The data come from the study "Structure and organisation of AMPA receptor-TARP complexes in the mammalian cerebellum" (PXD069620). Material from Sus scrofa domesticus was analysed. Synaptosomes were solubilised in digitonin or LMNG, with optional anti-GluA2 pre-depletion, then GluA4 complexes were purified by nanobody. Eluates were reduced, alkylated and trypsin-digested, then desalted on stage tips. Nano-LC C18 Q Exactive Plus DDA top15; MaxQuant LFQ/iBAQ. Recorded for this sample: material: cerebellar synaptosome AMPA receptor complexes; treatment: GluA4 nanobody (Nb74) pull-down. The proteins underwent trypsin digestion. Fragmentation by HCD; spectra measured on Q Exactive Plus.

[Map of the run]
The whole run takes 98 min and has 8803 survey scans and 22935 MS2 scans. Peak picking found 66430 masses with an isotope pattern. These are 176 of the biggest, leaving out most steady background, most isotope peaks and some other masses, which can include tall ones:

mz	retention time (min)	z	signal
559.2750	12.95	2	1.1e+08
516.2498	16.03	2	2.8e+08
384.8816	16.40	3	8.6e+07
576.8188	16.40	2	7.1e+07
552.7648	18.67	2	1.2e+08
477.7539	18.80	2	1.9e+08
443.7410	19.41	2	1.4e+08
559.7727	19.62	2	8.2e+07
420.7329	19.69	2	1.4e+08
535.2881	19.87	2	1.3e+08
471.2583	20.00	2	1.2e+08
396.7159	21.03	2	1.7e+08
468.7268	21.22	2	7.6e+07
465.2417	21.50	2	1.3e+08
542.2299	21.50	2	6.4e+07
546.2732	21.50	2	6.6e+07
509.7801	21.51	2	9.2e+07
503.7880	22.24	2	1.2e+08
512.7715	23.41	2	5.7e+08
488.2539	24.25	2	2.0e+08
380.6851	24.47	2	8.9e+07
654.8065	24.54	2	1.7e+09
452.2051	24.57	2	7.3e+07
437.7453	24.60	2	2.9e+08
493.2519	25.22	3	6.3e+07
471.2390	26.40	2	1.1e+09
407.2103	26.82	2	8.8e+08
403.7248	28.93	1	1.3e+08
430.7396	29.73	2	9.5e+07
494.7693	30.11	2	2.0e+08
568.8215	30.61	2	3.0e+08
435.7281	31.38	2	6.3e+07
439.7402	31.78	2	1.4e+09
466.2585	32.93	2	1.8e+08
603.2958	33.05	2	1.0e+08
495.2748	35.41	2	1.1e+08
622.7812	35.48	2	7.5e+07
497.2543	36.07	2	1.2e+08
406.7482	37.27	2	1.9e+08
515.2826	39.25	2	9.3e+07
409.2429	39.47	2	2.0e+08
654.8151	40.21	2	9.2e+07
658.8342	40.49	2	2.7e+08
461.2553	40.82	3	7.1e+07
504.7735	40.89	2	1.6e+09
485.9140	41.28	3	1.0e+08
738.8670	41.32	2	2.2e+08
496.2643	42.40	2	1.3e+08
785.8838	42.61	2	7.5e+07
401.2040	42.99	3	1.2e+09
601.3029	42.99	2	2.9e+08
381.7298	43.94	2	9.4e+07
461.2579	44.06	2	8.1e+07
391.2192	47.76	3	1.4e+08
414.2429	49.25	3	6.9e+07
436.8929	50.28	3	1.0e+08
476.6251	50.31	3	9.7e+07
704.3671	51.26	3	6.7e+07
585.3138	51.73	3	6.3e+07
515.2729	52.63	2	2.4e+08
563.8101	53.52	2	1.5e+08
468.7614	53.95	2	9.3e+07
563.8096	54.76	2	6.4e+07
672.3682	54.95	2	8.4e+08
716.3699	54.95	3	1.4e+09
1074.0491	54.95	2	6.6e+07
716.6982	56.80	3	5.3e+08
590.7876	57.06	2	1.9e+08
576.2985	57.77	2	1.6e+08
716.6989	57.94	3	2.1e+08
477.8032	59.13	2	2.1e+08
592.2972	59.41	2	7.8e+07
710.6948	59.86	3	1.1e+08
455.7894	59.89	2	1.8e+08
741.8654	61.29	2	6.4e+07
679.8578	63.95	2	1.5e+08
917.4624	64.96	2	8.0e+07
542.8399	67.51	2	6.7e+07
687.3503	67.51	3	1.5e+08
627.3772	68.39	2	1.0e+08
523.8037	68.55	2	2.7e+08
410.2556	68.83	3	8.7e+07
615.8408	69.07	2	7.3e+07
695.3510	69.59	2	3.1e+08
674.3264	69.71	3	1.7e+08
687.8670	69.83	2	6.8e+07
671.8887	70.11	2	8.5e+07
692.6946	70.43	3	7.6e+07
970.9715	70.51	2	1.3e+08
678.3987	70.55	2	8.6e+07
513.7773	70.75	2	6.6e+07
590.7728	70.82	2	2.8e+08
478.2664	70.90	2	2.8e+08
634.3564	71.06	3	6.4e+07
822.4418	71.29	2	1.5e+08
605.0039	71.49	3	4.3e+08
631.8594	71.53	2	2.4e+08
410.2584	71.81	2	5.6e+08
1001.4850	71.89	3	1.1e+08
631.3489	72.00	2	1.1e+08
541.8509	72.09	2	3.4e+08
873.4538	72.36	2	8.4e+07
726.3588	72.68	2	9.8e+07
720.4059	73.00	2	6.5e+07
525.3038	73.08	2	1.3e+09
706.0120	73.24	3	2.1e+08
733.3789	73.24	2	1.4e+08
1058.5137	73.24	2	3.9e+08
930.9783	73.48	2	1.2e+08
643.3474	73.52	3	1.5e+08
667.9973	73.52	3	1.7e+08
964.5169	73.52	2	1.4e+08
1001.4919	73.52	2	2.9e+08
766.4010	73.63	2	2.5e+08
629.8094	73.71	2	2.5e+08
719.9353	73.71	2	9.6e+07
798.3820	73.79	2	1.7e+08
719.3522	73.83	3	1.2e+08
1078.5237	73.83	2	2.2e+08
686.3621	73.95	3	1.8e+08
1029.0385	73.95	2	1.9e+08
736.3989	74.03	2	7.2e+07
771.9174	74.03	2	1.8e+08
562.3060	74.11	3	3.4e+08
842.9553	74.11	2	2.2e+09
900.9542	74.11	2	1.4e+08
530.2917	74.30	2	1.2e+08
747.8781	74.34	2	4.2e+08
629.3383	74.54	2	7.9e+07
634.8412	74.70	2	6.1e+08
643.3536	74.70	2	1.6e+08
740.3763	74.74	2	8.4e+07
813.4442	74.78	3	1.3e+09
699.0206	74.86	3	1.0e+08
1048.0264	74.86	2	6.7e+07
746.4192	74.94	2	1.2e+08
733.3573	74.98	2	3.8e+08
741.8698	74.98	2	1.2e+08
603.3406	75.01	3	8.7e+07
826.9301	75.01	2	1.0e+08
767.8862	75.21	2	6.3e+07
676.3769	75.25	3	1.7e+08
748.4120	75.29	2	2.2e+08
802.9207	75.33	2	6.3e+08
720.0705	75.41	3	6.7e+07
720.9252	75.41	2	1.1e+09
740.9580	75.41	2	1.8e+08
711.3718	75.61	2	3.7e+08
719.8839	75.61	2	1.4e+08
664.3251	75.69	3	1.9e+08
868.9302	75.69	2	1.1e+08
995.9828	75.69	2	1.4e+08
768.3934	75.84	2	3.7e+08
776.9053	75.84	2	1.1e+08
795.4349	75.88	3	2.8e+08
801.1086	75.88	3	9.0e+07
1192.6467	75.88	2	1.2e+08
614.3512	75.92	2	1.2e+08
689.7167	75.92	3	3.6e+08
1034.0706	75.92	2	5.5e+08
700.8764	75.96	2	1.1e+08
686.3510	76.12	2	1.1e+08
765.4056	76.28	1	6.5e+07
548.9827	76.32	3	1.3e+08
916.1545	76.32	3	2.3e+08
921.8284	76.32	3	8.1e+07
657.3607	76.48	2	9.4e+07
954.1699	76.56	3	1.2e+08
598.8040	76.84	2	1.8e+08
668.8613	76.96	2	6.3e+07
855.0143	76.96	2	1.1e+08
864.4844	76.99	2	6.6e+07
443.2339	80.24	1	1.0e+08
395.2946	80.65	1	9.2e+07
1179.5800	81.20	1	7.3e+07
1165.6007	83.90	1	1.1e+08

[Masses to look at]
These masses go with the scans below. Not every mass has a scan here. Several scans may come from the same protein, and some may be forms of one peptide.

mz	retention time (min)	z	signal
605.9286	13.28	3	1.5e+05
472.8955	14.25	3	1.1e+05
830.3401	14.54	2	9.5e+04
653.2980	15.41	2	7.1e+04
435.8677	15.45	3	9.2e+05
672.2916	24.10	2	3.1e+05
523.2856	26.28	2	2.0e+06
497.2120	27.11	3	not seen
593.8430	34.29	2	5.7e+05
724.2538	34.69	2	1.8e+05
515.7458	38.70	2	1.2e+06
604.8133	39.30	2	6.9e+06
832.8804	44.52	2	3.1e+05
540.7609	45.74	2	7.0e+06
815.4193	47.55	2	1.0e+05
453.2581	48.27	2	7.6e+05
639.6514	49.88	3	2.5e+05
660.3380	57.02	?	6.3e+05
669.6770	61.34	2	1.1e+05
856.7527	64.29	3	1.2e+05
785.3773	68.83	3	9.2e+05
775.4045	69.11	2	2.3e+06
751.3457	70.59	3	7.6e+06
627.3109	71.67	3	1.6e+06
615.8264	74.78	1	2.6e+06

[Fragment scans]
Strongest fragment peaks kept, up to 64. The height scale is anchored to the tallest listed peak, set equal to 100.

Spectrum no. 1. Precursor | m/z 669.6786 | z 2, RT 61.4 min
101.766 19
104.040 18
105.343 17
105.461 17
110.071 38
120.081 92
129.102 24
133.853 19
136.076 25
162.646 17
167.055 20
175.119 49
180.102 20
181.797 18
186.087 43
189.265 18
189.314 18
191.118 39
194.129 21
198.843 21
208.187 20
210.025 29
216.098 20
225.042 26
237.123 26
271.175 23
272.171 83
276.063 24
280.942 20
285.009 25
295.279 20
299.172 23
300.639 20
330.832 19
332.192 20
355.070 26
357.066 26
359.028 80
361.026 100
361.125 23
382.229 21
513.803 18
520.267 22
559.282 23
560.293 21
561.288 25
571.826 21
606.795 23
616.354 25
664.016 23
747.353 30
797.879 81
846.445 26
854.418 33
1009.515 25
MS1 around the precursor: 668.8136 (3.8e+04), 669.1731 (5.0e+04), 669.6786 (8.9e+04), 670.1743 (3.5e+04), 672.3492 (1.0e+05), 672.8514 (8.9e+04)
Peak labels: none made
Possible sequences: unknown

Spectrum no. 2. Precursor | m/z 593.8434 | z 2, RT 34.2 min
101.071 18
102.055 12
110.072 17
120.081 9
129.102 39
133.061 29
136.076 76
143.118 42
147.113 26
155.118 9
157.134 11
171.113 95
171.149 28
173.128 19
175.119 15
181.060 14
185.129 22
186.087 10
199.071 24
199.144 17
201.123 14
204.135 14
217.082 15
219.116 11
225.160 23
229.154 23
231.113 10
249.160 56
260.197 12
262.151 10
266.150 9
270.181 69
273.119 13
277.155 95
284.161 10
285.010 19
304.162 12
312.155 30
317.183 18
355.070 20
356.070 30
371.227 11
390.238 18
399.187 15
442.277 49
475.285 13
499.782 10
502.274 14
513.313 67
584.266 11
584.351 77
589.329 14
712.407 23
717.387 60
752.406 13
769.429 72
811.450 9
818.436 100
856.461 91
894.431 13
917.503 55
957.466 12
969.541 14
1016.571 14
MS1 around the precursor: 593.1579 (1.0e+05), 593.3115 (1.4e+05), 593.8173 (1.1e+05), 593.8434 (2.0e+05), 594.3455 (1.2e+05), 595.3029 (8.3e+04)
Peak labels: 818.436: y9, 171.113: b2, 270.181: b3, 717.387: y8, 917.503: y10, 143.118: a2, 129.102: y1-H2O, 147.113: y1, 204.135: y2, 1016.571: y11, 589.329: y6, 273.119: int NTG, 475.285: y5, 371.227: int AVVT, 499.782: y11-H2O(2+)
Possible sequences:
- VAVVTGANTGIGK [99%]
Source protein: Retinol dehydrogenase 11 (RDH11, A0A8D1WCX1)

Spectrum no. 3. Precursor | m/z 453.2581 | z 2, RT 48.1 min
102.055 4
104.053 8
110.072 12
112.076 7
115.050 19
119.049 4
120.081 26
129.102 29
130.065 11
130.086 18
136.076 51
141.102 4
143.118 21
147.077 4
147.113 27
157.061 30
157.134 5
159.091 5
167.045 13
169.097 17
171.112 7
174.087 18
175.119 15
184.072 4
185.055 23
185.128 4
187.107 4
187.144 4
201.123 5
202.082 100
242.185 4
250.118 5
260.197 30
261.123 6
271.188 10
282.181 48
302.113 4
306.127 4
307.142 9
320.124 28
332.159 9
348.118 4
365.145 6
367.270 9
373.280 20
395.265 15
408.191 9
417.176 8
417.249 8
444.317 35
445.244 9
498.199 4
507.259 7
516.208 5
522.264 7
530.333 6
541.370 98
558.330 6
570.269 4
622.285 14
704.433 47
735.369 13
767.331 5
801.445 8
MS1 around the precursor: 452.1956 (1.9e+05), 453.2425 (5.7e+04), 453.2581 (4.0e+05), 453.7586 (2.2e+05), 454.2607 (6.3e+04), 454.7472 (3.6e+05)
Peak labels: 202.082: b2, 541.370: y5, 136.076: immonium Y, 282.181: int PAL, 704.433: y6, 444.317: y4, 260.197: y2, 129.102: y1-H2O, 147.113: y1, 185.055: b2-NH3, 373.280: y3, 174.087: a2, 130.086: y1-NH3, 169.097: int PA, 395.265: int PALL, 271.188: y5(2+), 445.244: int YPAL, 332.159: int YPA, 801.445: y7-NH3, 365.145: b3, 261.123: int YP, 516.208: b5-NH3, 157.134: int AL-CO, 141.102: int PA-CO, 348.118: b3-NH3, 242.185: y2-H2O, 185.128: int AL, 184.072: b2-H2O
Possible sequences:
- SNYPALLK [99%]
Source protein: Voltage-dependent calcium channel gamma-5 subunit (A0A4X1STE9)

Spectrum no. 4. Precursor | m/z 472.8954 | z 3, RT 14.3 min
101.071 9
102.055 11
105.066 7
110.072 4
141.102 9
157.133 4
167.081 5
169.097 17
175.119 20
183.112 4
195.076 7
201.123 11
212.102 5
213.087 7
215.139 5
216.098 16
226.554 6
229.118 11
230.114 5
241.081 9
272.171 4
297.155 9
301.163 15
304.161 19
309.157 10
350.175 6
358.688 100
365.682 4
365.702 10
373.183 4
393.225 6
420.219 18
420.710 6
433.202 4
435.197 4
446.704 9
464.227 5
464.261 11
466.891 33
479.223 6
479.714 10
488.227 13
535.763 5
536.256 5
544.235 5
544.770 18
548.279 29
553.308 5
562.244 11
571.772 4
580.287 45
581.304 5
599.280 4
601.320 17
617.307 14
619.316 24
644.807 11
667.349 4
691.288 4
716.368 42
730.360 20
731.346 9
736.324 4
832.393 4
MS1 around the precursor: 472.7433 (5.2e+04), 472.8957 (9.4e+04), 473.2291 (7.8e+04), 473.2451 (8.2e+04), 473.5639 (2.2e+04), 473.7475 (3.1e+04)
Peak labels: 580.287: y9(2+), 466.891: precursor-H2O(3+), 175.119: y1, 304.161: y2, 544.770: y8(2+), 488.227: y7(2+), 644.807: y10(2+), 102.055: immonium E, 562.244: y4, 479.714: y7-NH3(2+), 101.071: a1, 241.081: b2-NH3, 479.223: y7-H2O(2+), 230.114: a2, 536.256: y8-NH3(2+), 535.763: y8-H2O(2+), 581.304: b5-NH3, 544.235: y4-H2O, 571.772: y9-NH3(2+), 433.202: y3, 691.288: y5
Possible sequences:
- QEALRQEEEER [99%]
Source protein: Complexin-1 (A0A4X1T666)

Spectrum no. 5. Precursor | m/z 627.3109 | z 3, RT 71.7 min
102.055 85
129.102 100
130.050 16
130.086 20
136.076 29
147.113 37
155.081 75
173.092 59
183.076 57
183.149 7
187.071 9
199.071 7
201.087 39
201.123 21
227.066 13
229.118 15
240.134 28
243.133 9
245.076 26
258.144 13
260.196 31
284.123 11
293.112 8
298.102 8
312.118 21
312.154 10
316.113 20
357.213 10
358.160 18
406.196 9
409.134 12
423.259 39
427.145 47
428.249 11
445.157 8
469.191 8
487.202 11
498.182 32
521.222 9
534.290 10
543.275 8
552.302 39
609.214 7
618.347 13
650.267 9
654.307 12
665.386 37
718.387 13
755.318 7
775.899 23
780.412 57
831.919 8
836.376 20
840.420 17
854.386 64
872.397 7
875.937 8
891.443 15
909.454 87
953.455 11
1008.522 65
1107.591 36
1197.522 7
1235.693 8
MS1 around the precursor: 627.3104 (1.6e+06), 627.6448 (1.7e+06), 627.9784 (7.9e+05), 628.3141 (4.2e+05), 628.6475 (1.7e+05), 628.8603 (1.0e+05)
Peak labels: 129.102: y1-H2O, 909.454: y7, 102.055: a1, 1008.522: y8, 854.386: b8-H2O, 173.092: a2, 183.076: b2-H2O, 780.412: y6, 427.145: b4-H2O, 552.302: y4, 423.259: y3, 201.087: b2, 665.386: y5, 147.113: y1, 1107.591: y9, 498.182: b5-H2O, 260.196: y2, 136.076: immonium Y, 240.134: int EK-H2O, 245.076: int ED, 775.899: y13(2+), 201.123: int VE-CO, 312.118: b3-H2O, 130.086: y1-NH3, 316.113: int AED, 358.160: int EDI, 840.420: y14(2+), 229.118: int VE, 891.443: y7-H2O, 618.347: y10(2+), 227.066: int ED-H2O, 258.144: int EK, 718.387: y12(2+), 953.455: b9-H2O, 428.249: int AEKV, 487.202: int EDIE, 357.213: int EKV, 534.290: y4-H2O, 406.196: int IEY, 521.222: int DIEY, 187.071: int DA, 243.133: int IE, 875.937: y15(2+), 293.112: int EY, 298.102: int AED-H2O, 445.157: b4, 1235.693: y10, 1197.522: b11-H2O, 755.318: b7-H2O, 872.397: b8
Possible sequences:
- EAEDAEKVVEDIEYLK [99%]
Source protein: NADH dehydrogenase [ubiquinone] 1 alpha subcomplex subunit 10, mitochondrial (A0A8D0N428)

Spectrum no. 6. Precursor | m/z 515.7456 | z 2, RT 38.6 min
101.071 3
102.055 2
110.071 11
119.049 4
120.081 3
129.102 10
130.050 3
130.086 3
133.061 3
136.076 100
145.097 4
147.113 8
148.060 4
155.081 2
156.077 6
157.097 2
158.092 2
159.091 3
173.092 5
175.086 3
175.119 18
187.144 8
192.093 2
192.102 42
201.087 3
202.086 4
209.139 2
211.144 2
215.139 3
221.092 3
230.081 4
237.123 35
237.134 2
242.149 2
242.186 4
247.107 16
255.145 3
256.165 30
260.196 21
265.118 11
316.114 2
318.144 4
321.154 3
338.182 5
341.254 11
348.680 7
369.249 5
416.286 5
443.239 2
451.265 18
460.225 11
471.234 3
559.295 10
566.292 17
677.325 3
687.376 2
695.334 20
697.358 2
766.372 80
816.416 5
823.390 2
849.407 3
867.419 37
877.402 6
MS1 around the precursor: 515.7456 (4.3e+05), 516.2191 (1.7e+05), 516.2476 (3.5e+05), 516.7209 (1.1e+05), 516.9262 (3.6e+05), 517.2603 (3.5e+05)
Peak labels: 136.076: immonium Y, 766.372: y6, 867.419: y7, 237.123: a2, 695.334: y5, 175.119: y1, 451.265: y3, 566.292: y4, 247.107: b2-H2O, 265.118: b2, 338.182: y2, 173.092: int TA, 145.097: int TA-CO, 318.144: b3-H2O, 849.407: y7-H2O, 677.325: y5-H2O, 321.154: y2-NH3, 201.087: int AE, 316.114: int AED, 102.055: immonium E, 155.081: int TA-H2O, 158.092: y1-NH3
Possible sequences:
- YTAEDLYR [99%]
Source protein: Voltage-dependent calcium channel gamma-5 subunit (A0A4X1STE9)

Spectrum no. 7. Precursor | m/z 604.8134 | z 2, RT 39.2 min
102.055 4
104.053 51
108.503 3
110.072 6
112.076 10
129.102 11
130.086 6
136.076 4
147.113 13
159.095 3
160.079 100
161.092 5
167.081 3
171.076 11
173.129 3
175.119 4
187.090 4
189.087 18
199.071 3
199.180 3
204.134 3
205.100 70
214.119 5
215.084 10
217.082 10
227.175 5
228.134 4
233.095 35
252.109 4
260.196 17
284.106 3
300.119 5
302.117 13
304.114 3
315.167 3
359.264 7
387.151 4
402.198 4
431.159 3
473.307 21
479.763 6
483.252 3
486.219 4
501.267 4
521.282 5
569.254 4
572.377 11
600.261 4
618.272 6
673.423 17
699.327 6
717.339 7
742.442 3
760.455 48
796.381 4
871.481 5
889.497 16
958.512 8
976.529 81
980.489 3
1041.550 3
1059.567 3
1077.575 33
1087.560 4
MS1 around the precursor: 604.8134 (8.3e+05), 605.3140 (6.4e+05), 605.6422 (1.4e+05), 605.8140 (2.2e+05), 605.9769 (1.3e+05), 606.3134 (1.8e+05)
Peak labels: 976.529: y9, 205.100: a2, 104.053: immonium M, 760.455: y7, 233.095: b2, 1077.575: y10, 473.307: y4, 189.087: int TS, 673.423: y6, 260.196: y2, 889.497: y8, 147.113: y1, 302.117: b3-H2O, 129.102: y1-H2O, 171.076: int TS-H2O, 572.377: y5, 215.084: b2-H2O, 217.082: int SE, 958.512: y9-H2O, 359.264: y3, 130.086: y1-NH3, 479.763: y9-H2O(2+), 161.092: int TS-CO, 214.119: int VN, 871.481: y8-H2O, 402.198: int STVN, 102.055: immonium E, 199.071: int SE-H2O, 431.159: b4-H2O, 304.114: int SES, 1059.567: y10-H2O, 315.167: int TVN, 742.442: y7-H2O
Possible sequences:
- MTSESTVNVLK [99%]
Source protein: Voltage-dependent calcium channel gamma-5 subunit (A0A4X1STE9)

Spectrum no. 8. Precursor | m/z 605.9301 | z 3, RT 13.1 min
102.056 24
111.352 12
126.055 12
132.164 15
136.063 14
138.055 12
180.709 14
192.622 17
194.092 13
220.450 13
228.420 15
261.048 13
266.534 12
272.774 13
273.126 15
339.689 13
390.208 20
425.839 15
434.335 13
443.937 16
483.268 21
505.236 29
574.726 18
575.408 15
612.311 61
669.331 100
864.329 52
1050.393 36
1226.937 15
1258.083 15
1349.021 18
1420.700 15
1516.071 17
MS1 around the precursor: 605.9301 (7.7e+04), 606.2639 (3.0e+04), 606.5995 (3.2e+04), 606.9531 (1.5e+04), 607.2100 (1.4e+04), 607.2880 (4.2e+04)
Peak labels: 669.331: b7, 612.311: b6, 864.329: y8, 1050.393: y10, 505.236: y5, 102.056: immonium E, 483.268: b5, 390.208: y4
Possible sequences:
- RASPAEGPGEDEDDGASR [90%]
Source protein: Sodium/calcium exchanger 1 (SLC8A2, A0A4X1VVW7)

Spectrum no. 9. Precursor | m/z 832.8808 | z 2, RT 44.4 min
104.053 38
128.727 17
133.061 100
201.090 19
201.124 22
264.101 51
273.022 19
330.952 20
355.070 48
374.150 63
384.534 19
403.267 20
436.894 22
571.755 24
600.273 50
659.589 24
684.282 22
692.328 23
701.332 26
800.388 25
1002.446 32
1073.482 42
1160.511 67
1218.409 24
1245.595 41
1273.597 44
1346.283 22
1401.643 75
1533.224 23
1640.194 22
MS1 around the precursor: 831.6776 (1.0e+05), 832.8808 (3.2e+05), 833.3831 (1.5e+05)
Peak labels: 133.061: y1, 1160.511: b12, 374.150: y3-H2O, 264.101: y2, 600.273: b6, 1273.597: b13, 1073.482: b11, 1245.595: a13, 104.053: immonium M, 1002.446: b10, 701.332: b14(2+), 800.388: b8, 571.755: b12-H2O(2+), 692.328: b14-H2O(2+), 201.124: int IS
Possible sequences:
- GRSPSDISSDASLQMN [99%]
Source protein: Voltage-dependent calcium channel gamma-5 subunit (A0A4X1STE9)

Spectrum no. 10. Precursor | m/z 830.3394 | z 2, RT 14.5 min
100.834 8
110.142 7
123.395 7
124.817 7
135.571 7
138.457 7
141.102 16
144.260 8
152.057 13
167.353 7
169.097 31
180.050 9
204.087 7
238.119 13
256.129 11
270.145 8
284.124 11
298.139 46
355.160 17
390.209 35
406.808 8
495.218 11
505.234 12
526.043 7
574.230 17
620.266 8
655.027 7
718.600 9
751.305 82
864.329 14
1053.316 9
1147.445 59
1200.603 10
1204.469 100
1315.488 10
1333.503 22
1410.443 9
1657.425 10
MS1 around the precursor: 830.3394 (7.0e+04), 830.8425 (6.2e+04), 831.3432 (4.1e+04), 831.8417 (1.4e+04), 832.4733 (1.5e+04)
Compared with scan 8, the neutral mass is about 156.10 Da lighter. Recurring here: that scan's y4, y5 and y8.
Peak labels: 1204.469: y12, 751.305: y15(2+), 1147.445: y11, 298.139: int PAE, 390.209: y4, 169.097: int PA, 1333.503: y13, 355.160: int PAEG, 574.230: y11(2+), 141.102: int PA-CO, 864.329: y8, 238.119: b3-H2O, 505.234: y5, 495.218: b6-H2O, 256.129: b3, 284.124: int EGP, 1315.488: y13-H2O, 620.266: y6
Possible sequences:
- ASPAEGPGEDEDDGASR [99%]
Source protein: Sodium/calcium exchanger 1 (SLC8A2, A0A4X1VVW7)

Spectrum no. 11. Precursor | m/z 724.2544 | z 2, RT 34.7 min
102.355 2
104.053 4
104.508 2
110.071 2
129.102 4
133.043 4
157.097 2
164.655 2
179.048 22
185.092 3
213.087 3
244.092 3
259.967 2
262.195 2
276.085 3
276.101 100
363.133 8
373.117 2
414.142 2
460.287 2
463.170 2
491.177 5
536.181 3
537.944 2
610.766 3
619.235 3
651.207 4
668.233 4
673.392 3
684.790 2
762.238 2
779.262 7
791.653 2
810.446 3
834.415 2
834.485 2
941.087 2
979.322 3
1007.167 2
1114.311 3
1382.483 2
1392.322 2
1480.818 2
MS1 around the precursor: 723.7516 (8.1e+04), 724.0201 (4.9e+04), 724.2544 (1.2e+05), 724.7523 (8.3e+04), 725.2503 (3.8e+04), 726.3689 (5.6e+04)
Peak labels: 276.101: y2, 179.048: y1, 363.133: y3, 779.262: b6, 491.177: int PDYD, 104.053: immonium M, 133.043: a1, 668.233: y6, 651.207: b5, 536.181: b4, 185.092: int SP, 619.235: int PDYDQ, 213.087: int PD, 244.092: int DQ, 979.322: b8-H2O, 373.117: b3, 157.097: int SP-CO, 762.238: b6-NH3
Possible sequences:
- C(+57.02)PDYDQMSSSPC(+57.02) via the M+1 peak [99%]
Source protein: Voltage-dependent calcium channel gamma-5 subunit (A0A4X1STE9)

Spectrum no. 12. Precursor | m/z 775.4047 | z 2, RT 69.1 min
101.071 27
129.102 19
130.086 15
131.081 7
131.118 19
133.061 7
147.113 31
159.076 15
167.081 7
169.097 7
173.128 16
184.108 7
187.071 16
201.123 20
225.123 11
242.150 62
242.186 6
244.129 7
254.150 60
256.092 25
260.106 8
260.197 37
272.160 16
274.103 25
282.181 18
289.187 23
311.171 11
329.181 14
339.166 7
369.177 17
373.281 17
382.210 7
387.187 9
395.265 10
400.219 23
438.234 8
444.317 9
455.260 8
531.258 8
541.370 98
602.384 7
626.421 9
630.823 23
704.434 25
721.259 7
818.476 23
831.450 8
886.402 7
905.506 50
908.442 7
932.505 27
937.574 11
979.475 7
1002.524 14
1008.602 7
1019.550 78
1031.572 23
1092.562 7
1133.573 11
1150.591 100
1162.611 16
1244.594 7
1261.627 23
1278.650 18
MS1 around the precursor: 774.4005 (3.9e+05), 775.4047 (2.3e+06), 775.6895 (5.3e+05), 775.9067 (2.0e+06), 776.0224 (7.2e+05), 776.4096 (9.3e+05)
Against scan 3, this peptide measures about 644.29 Da heavier. Shared peaks include that scan's y1, y2, y3, y4, y5 and y6.
Peak labels: 1150.591: y10, 541.370: y5, 1019.550: y9, 242.150: int LQ, 254.150: b3-H2O, 905.506: y8, 260.197: y2, 147.113: y1, 101.071: immonium Q, 704.434: y6, 1261.627: y11-NH3, 400.219: b4, 630.823: y11-H2O(2+), 818.476: y7, 201.123: int SL, 129.102: y1-H2O, 282.181: int PAL, 1278.650: y11, 373.281: y3, 272.160: b3, 173.128: int SL-CO, 130.086: y1-NH3, 159.076: b2, 1002.524: y9-NH3, 329.181: int SLQ, 311.171: int SLQ-H2O, 1133.573: y10-NH3, 395.265: int PALL, 444.317: y4, 260.106: int QM, 531.258: b5, 382.210: b4-H2O, 169.097: int PA, 131.081: a2, 242.186: y2-H2O
Possible sequences:
- ASLQMNSNYPALLK [99%]
Source protein: Voltage-dependent calcium channel gamma-5 subunit (A0A4X1STE9)

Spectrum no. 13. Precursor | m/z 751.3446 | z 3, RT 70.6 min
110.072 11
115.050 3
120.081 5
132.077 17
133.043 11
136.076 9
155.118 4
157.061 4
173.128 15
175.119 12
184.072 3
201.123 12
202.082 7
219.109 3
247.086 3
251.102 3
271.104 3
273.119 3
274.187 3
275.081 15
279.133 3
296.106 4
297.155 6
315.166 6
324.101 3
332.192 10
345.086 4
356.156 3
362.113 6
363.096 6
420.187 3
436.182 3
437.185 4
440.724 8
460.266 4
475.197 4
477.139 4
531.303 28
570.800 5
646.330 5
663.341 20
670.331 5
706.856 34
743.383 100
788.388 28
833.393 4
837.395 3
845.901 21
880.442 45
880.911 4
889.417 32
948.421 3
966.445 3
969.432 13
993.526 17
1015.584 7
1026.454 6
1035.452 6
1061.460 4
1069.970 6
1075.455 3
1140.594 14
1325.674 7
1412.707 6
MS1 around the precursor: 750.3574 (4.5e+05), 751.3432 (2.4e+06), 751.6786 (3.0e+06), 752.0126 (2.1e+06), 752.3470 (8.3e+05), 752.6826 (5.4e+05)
Peak labels: 743.383: y6, 880.442: y7, 706.856: y12(2+), 889.417: y15(2+), 531.303: y4, 788.388: y13(2+), 845.901: y14(2+), 663.341: y11(2+), 993.526: y8, 173.128: a2, 275.081: int NC(+57.02), 1140.594: y9, 969.432: y16(2+), 175.119: y1, 201.123: b2, 133.043: immonium C(cam), 110.072: immonium H, 136.076: immonium Y, 440.724: y7(2+), 202.082: int SN, 1325.674: y11, 363.096: int C(+57.02)SD, 1026.454: y17(2+), 1069.970: y18(2+), 362.113: int SNC(+57.02), 1412.707: y12, 297.155: b3-H2O, 315.166: b3, 570.800: y9(2+), 120.081: immonium F, 646.330: y5, 460.266: y3, 880.911: y15-NH3(2+), 1061.460: y18-NH3(2+), 345.086: int C(+57.02)SD-H2O, 477.139: int NC(+57.02)SD, 475.197: b4, 247.086: int NC(+57.02)-CO, 273.119: int SGQ, 837.395: y14-NH3(2+), 274.187: y2, 420.187: int SGQF, 436.182: int YSGQ, 251.102: int YS, 184.072: int SN-H2O
Possible sequences:
- LSNC(+57.02)SDYSGQFLHPDAWVR [99%]
Source protein: Voltage-dependent calcium channel gamma-5 subunit (A0A4X1STE9)

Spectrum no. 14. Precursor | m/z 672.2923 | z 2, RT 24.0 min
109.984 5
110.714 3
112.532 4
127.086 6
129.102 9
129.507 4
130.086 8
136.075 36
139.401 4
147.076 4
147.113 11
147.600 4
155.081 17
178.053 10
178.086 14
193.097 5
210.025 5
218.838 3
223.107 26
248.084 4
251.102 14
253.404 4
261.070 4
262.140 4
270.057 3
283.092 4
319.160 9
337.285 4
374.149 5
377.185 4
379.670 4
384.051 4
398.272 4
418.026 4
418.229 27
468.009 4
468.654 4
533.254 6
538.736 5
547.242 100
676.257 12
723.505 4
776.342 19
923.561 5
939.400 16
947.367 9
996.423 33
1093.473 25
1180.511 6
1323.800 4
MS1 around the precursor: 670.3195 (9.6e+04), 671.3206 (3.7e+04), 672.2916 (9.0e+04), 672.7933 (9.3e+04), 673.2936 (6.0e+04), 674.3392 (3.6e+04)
Peak labels: 547.242: y10(2+), 136.075: immonium Y, 996.423: y9, 418.229: y4, 223.107: a2, 1093.473: y10, 776.342: y7, 155.081: int PG, 939.400: y8, 251.102: b2, 676.257: int PGYNED, 147.113: y1, 319.160: y3, 129.102: y1-H2O, 130.086: y1-NH3, 127.086: int PG-CO, 533.254: y5, 1180.511: y11, 538.736: y10-NH3(2+), 379.670: y7-H2O(2+), 262.140: y2
Possible sequences:
- YSPGYNEDVGDK [99%]
Source protein: NADH dehydrogenase [ubiquinone] 1 alpha subcomplex subunit 10, mitochondrial (A0A8D0N428)

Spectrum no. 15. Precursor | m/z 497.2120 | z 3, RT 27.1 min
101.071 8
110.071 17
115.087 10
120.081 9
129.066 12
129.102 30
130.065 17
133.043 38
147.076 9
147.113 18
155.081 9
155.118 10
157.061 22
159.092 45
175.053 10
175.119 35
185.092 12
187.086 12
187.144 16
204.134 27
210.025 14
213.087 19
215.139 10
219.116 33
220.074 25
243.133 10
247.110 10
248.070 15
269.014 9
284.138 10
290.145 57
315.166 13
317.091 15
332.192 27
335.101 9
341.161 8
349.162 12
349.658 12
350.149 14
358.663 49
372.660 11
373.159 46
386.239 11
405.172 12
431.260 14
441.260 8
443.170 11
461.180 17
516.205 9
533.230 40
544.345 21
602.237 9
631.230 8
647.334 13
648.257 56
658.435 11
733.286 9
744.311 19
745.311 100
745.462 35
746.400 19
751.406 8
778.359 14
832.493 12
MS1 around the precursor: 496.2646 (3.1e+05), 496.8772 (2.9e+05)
Peak labels: 745.311: y6, 290.145: y2, 648.257: y5, 373.159: y6(2+), 159.092: immonium W, 533.230: y4, 133.043: a1, 175.119: y1, 213.087: int PD, 744.311: b6, 461.180: b4, 248.070: a2, 405.172: y3, 185.092: int PD-CO, 372.660: b6(2+), 443.170: b4-H2O, 284.138: int PW, 516.205: y4-NH3, 155.081: int GP, 101.071: immonium Q, 341.161: int GPW, 631.230: y5-NH3
Possible sequences:
- C(+57.02)DKGPWPDQDDR via the M+1 peak [99%]
Source protein: NADH dehydrogenase [ubiquinone] 1 alpha subcomplex subunit 10, mitochondrial (A0A8D0N428)

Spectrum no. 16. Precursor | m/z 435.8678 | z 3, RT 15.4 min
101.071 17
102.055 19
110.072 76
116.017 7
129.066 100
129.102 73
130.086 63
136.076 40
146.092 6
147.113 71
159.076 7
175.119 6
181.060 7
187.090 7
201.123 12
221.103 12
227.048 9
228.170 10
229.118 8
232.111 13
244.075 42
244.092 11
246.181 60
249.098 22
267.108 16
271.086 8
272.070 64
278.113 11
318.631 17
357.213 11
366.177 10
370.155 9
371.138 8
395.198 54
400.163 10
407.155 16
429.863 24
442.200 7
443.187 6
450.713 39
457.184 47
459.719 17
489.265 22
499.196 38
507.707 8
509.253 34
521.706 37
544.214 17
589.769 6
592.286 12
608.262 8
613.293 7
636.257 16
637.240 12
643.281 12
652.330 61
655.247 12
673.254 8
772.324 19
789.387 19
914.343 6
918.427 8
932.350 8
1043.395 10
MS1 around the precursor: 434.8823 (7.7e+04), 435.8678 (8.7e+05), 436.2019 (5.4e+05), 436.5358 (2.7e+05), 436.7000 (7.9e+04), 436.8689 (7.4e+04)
Peak labels: 110.072: immonium H, 129.102: y1-H2O, 147.113: y1, 272.070: b2-NH3, 130.086: y1-NH3, 652.330: y5, 246.181: y2, 395.198: y6(2+), 457.184: b7-H2O(2+), 136.076: immonium Y, 450.713: y7-H2O(2+), 499.196: b4-H2O, 521.706: b8-H2O(2+), 509.253: y8(2+), 429.863: precursor-H2O(3+), 249.098: int EH-H2O, 489.265: y4, 102.055: immonium E, 789.387: y6, 101.071: a1, 318.631: b5-H2O(2+), 544.214: int EHYN, 459.719: y7(2+), 636.257: b5-H2O, 267.108: int EH, 407.155: int YNE, 201.123: int VE-CO, 637.240: b5-NH3, 357.213: y3-H2O, 244.092: int NE, 278.113: int YN, 228.170: y2-H2O, 366.177: int VEH, 400.163: b6-H2O(2+), 1043.395: b8-NH3, 370.155: b3-H2O, 271.086: b2-H2O, 371.138: b3-NH3, 918.427: y7, 229.118: int VE, 914.343: b7-NH3
Possible sequences:
- QC(+57.02)VEHYNEVK [99%]
Source protein: NADH dehydrogenase [ubiquinone] 1 alpha subcomplex subunit 10, mitochondrial (A0A8D0N428)

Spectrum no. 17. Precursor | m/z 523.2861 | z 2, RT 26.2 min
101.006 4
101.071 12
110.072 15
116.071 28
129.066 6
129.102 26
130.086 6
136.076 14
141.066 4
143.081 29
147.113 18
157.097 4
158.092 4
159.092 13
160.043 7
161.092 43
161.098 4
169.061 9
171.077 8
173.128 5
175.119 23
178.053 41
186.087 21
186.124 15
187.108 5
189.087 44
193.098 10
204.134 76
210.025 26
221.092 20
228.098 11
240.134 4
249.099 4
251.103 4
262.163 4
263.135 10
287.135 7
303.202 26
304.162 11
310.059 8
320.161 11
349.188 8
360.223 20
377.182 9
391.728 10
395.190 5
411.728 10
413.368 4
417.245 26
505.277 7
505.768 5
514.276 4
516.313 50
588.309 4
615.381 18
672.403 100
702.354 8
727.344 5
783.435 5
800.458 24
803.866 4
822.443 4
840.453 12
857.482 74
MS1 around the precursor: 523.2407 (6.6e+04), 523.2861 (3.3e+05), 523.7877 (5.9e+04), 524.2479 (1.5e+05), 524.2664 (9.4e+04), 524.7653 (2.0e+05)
Peak labels: 672.403: y6, 857.482: y8, 516.313: y4, 189.087: b2, 161.092: a2, 129.102: int GV-CO, 417.245: y3, 800.458: y7, 175.119: y1, 186.087: int GQ, 615.381: y5, 101.071: immonium Q, 840.453: y8-NH3, 304.162: y2, 228.098: b3-H2O, 391.728: y7-H2O(2+), 171.077: b2-H2O, 287.135: y2-NH3, 783.435: y7-NH3, 514.276: precursor-H2O(2+), 157.097: int GV, 158.092: y1-NH3
Possible sequences:
- STGQGVVLER [99%]
Source protein: NADH dehydrogenase [ubiquinone] 1 alpha subcomplex subunit 10, mitochondrial (A0A8D0N428)

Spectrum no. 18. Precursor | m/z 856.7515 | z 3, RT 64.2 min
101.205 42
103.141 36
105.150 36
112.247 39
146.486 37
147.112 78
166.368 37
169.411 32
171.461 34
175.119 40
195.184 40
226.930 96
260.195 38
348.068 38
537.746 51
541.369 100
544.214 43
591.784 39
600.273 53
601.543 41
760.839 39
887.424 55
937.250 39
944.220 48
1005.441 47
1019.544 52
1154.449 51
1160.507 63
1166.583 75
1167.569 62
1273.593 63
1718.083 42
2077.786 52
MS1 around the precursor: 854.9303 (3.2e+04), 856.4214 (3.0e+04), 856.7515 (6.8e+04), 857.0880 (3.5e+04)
Peak labels: 541.369: y5, 147.112: y1, 1166.583: y10, 1273.593: b13, 1160.507: b12, 887.424: b9, 600.273: b6, 1019.544: y9, 260.195: y2
Possible sequences:
- GRSPSDISSDASLQM(+15.99)NSNYPALLK via the M+1 peak [90%]
Source protein: Voltage-dependent calcium channel gamma-5 subunit (A0A4X1STE9)

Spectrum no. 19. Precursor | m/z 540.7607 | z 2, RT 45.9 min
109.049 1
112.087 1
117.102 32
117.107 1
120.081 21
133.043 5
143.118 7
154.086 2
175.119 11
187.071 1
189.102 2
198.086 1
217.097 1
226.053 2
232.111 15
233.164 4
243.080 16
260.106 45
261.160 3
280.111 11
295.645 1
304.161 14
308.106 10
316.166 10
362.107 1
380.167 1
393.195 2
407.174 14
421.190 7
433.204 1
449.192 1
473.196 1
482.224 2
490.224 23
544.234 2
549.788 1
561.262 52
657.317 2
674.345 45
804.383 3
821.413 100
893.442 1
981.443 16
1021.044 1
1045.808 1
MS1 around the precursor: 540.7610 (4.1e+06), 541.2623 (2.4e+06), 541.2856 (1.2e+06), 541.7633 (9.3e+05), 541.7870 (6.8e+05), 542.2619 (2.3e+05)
Peak labels: 821.413: y7, 561.262: y5, 260.106: b2, 674.345: y6, 490.224: y4, 120.081: immonium F, 981.443: y8, 232.111: a2, 304.161: y2, 407.174: b3, 280.111: int C(+57.02)F-CO, 175.119: y1, 308.106: int C(+57.02)F, 421.190: int C(+57.02)FL, 133.043: immonium C(cam), 233.164: int FL-CO, 261.160: int FL, 804.383: y7-NH3, 482.224: y8-H2O(2+), 657.317: y6-NH3, 544.234: y5-NH3, 112.087: immonium R-NH3, 433.204: y3, 187.071: int GE, 473.196: y4-NH3
Possible sequences:
- VC(+57.02)FLAGEER [99%]
Source protein: Voltage-dependent calcium channel gamma-5 subunit (A0A4X1STE9)

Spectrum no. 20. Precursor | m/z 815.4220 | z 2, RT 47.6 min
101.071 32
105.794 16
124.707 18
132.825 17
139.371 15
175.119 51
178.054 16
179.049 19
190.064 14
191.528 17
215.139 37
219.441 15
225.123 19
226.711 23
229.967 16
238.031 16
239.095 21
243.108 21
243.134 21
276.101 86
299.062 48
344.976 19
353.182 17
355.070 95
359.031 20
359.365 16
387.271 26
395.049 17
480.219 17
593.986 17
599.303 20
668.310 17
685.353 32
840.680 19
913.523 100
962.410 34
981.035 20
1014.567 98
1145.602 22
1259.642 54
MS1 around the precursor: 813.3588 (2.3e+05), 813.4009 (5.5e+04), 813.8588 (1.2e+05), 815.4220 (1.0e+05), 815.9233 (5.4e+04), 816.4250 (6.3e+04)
Peak labels: 913.523: y8, 1014.567: y9, 1259.642: y11, 175.119: y1, 215.139: a2, 101.071: immonium Q, 685.353: y12-H2O(2+), 387.271: y3, 1145.602: y10, 243.134: b2, 225.123: b2-H2O, 353.182: b3-H2O
Possible sequences:
- EIQNMTGNQQVLVR [99%]
Source protein: Retinol dehydrogenase 11 (RDH11, A0A8D1WCX1)

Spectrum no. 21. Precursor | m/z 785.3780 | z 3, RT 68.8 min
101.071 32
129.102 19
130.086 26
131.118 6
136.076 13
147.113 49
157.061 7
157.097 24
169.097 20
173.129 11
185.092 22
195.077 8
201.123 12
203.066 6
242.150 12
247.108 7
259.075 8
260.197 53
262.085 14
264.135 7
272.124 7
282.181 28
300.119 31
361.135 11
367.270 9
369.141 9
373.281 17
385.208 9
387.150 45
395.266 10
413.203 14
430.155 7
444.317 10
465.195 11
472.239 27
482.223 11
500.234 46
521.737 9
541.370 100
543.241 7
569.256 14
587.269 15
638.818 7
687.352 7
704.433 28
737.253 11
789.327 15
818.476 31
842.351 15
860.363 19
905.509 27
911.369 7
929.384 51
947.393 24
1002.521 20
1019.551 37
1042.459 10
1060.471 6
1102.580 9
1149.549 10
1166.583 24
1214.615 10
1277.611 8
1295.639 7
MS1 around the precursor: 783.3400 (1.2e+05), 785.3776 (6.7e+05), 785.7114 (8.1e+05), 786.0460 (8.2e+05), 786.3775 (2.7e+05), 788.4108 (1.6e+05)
Compared with scan 12, this peptide measures about 804.32 Da heavier. Recurring here: that scan's y2, y3, y4, y5, y6, y7, y8 and y9.
Peak labels: 541.370: y5, 260.197: y2, 929.384: b10-H2O, 147.113: y1, 500.234: b5, 387.150: b4, 1019.551: y9, 101.071: immonium Q, 818.476: y7, 300.119: int PSD, 704.433: y6, 282.181: int PAL, 472.239: a5, 905.509: y8, 130.086: y1-NH3, 157.097: a2, 1166.583: y10, 947.393: b10, 185.092: b2, 1002.521: y9-NH3, 169.097: int PA, 129.102: y1-H2O, 860.363: b9, 373.281: y3, 587.269: b6, 842.351: b9-H2O, 789.327: b8, 413.203: int PSDI, 262.085: int M(+15.99)N, 569.256: b6-H2O, 136.076: immonium Y, 201.123: int IS, 242.150: int LQ, 482.223: b5-H2O, 173.129: int IS-CO, 361.135: int SSDA, 1042.459: b11-H2O, 395.266: int PALL, 444.317: y4, 369.141: b4-H2O, 1277.611: y11-NH3, 638.818: y11-H2O(2+), 272.124: b3, 203.066: int SD, 1060.471: b11
Possible sequences:
- SPSDISSDASLQM(+15.99)NSNYPALLK [99%]
Source protein: Voltage-dependent calcium channel gamma-5 subunit (A0A4X1STE9)

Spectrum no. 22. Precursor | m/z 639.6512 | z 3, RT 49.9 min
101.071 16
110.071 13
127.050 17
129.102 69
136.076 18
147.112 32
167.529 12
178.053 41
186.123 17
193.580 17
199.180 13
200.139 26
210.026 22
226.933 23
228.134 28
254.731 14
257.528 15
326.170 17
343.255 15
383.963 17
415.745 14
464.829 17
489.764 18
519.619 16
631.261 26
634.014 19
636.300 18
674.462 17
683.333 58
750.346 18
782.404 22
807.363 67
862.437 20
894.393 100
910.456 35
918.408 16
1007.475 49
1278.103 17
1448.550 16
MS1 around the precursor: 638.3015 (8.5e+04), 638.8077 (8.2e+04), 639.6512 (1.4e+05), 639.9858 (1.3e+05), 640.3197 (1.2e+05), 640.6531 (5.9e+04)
Peak labels: 894.393: y8, 129.102: y1-H2O, 807.363: y7, 683.333: b7, 1007.475: y9, 910.456: b9, 147.112: y1, 782.404: b8, 750.346: y6, 636.300: y5, 326.170: int PLD, 101.071: immonium Q
Possible sequences:
- GDGKPLDVQLSGNC(+57.02)SLEK [90%]
Source protein: NADH dehydrogenase [ubiquinone] 1 alpha subcomplex subunit 10, mitochondrial (A0A8D0N428)

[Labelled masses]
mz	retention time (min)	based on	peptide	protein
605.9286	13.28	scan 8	RASPAEGPGEDEDDGASR	SLC8A2
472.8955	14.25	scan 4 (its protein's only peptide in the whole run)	QEALRQEEEER	Complexin-1 (A0A4X1T666) (rests on one peptide)
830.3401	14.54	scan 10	ASPAEGPGEDEDDGASR	SLC8A2
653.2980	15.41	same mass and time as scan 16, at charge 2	QC(+57.02)VEHYNEVK	NADH dehydrogenase [ubiquinone] 1 alpha subcomplex subunit 10, mitochondrial (A0A8D0N428)
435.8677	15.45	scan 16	QC(+57.02)VEHYNEVK	NADH dehydrogenase [ubiquinone] 1 alpha subcomplex subunit 10, mitochondrial (A0A8D0N428)
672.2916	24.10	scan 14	YSPGYNEDVGDK	NADH dehydrogenase [ubiquinone] 1 alpha subcomplex subunit 10, mitochondrial (A0A8D0N428)
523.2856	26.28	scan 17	STGQGVVLER	NADH dehydrogenase [ubiquinone] 1 alpha subcomplex subunit 10, mitochondrial (A0A8D0N428)
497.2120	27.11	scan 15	C(+57.02)DKGPWPDQDDR via the M+1 peak	NADH dehydrogenase [ubiquinone] 1 alpha subcomplex subunit 10, mitochondrial (A0A8D0N428)
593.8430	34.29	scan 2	VAVVTGANTGIGK	RDH11
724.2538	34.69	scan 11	C(+57.02)PDYDQMSSSPC(+57.02) via the M+1 peak	Voltage-dependent calcium channel gamma-5 subunit (A0A4X1STE9)
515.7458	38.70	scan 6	YTAEDLYR	Voltage-dependent calcium channel gamma-5 subunit (A0A4X1STE9)
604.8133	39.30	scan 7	MTSESTVNVLK	Voltage-dependent calcium channel gamma-5 subunit (A0A4X1STE9)
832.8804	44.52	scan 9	GRSPSDISSDASLQMN	Voltage-dependent calcium channel gamma-5 subunit (A0A4X1STE9)
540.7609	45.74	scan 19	VC(+57.02)FLAGEER	Voltage-dependent calcium channel gamma-5 subunit (A0A4X1STE9)
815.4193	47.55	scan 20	EIQNMTGNQQVLVR	RDH11
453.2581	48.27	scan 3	SNYPALLK	Voltage-dependent calcium channel gamma-5 subunit (A0A4X1STE9)
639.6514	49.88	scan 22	GDGKPLDVQLSGNC(+57.02)SLEK	NADH dehydrogenase [ubiquinone] 1 alpha subcomplex subunit 10, mitochondrial (A0A8D0N428)
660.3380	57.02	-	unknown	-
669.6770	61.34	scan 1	unknown	-
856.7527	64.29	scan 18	GRSPSDISSDASLQM(+15.99)NSNYPALLK via the M+1 peak	Voltage-dependent calcium channel gamma-5 subunit (A0A4X1STE9)
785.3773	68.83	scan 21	SPSDISSDASLQM(+15.99)NSNYPALLK	Voltage-dependent calcium channel gamma-5 subunit (A0A4X1STE9)
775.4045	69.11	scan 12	ASLQMNSNYPALLK	Voltage-dependent calcium channel gamma-5 subunit (A0A4X1STE9)
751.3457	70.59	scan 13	LSNC(+57.02)SDYSGQFLHPDAWVR	Voltage-dependent calcium channel gamma-5 subunit (A0A4X1STE9)
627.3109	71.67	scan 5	EAEDAEKVVEDIEYLK	NADH dehydrogenase [ubiquinone] 1 alpha subcomplex subunit 10, mitochondrial (A0A8D0N428)
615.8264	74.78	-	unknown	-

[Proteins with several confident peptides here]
- Scans 2 and 20: 2 peptides of Retinol dehydrogenase 11 (RDH11, A0A8D1WCX1). These scans cover residues 41-53 and 82-95 of its 344 residues.
- Scans 3, 6, 7, 9, 11, 12, 13, 18, 19 and 21: 10 peptides of Voltage-dependent calcium channel gamma-5 subunit (A0A4X1STE9). These scans cover residues 61-69, 85-95, 203-210 and 220-274 of its 274 residues.
- Scans 5, 14, 15, 16, 17 and 22: 6 peptides of NADH dehydrogenase [ubiquinone] 1 alpha subcomplex subunit 10, mitochondrial (A0A8D0N428). These scans cover residues 101-118, 154-163, 184-193, 298-325 and 375-386 of its 391 residues.
- Scans 8 and 10: 2 peptides of Sodium/calcium exchanger 1 (SLC8A2, A0A4X1VVW7). These scans cover residues 423-440 of its 1005 residues.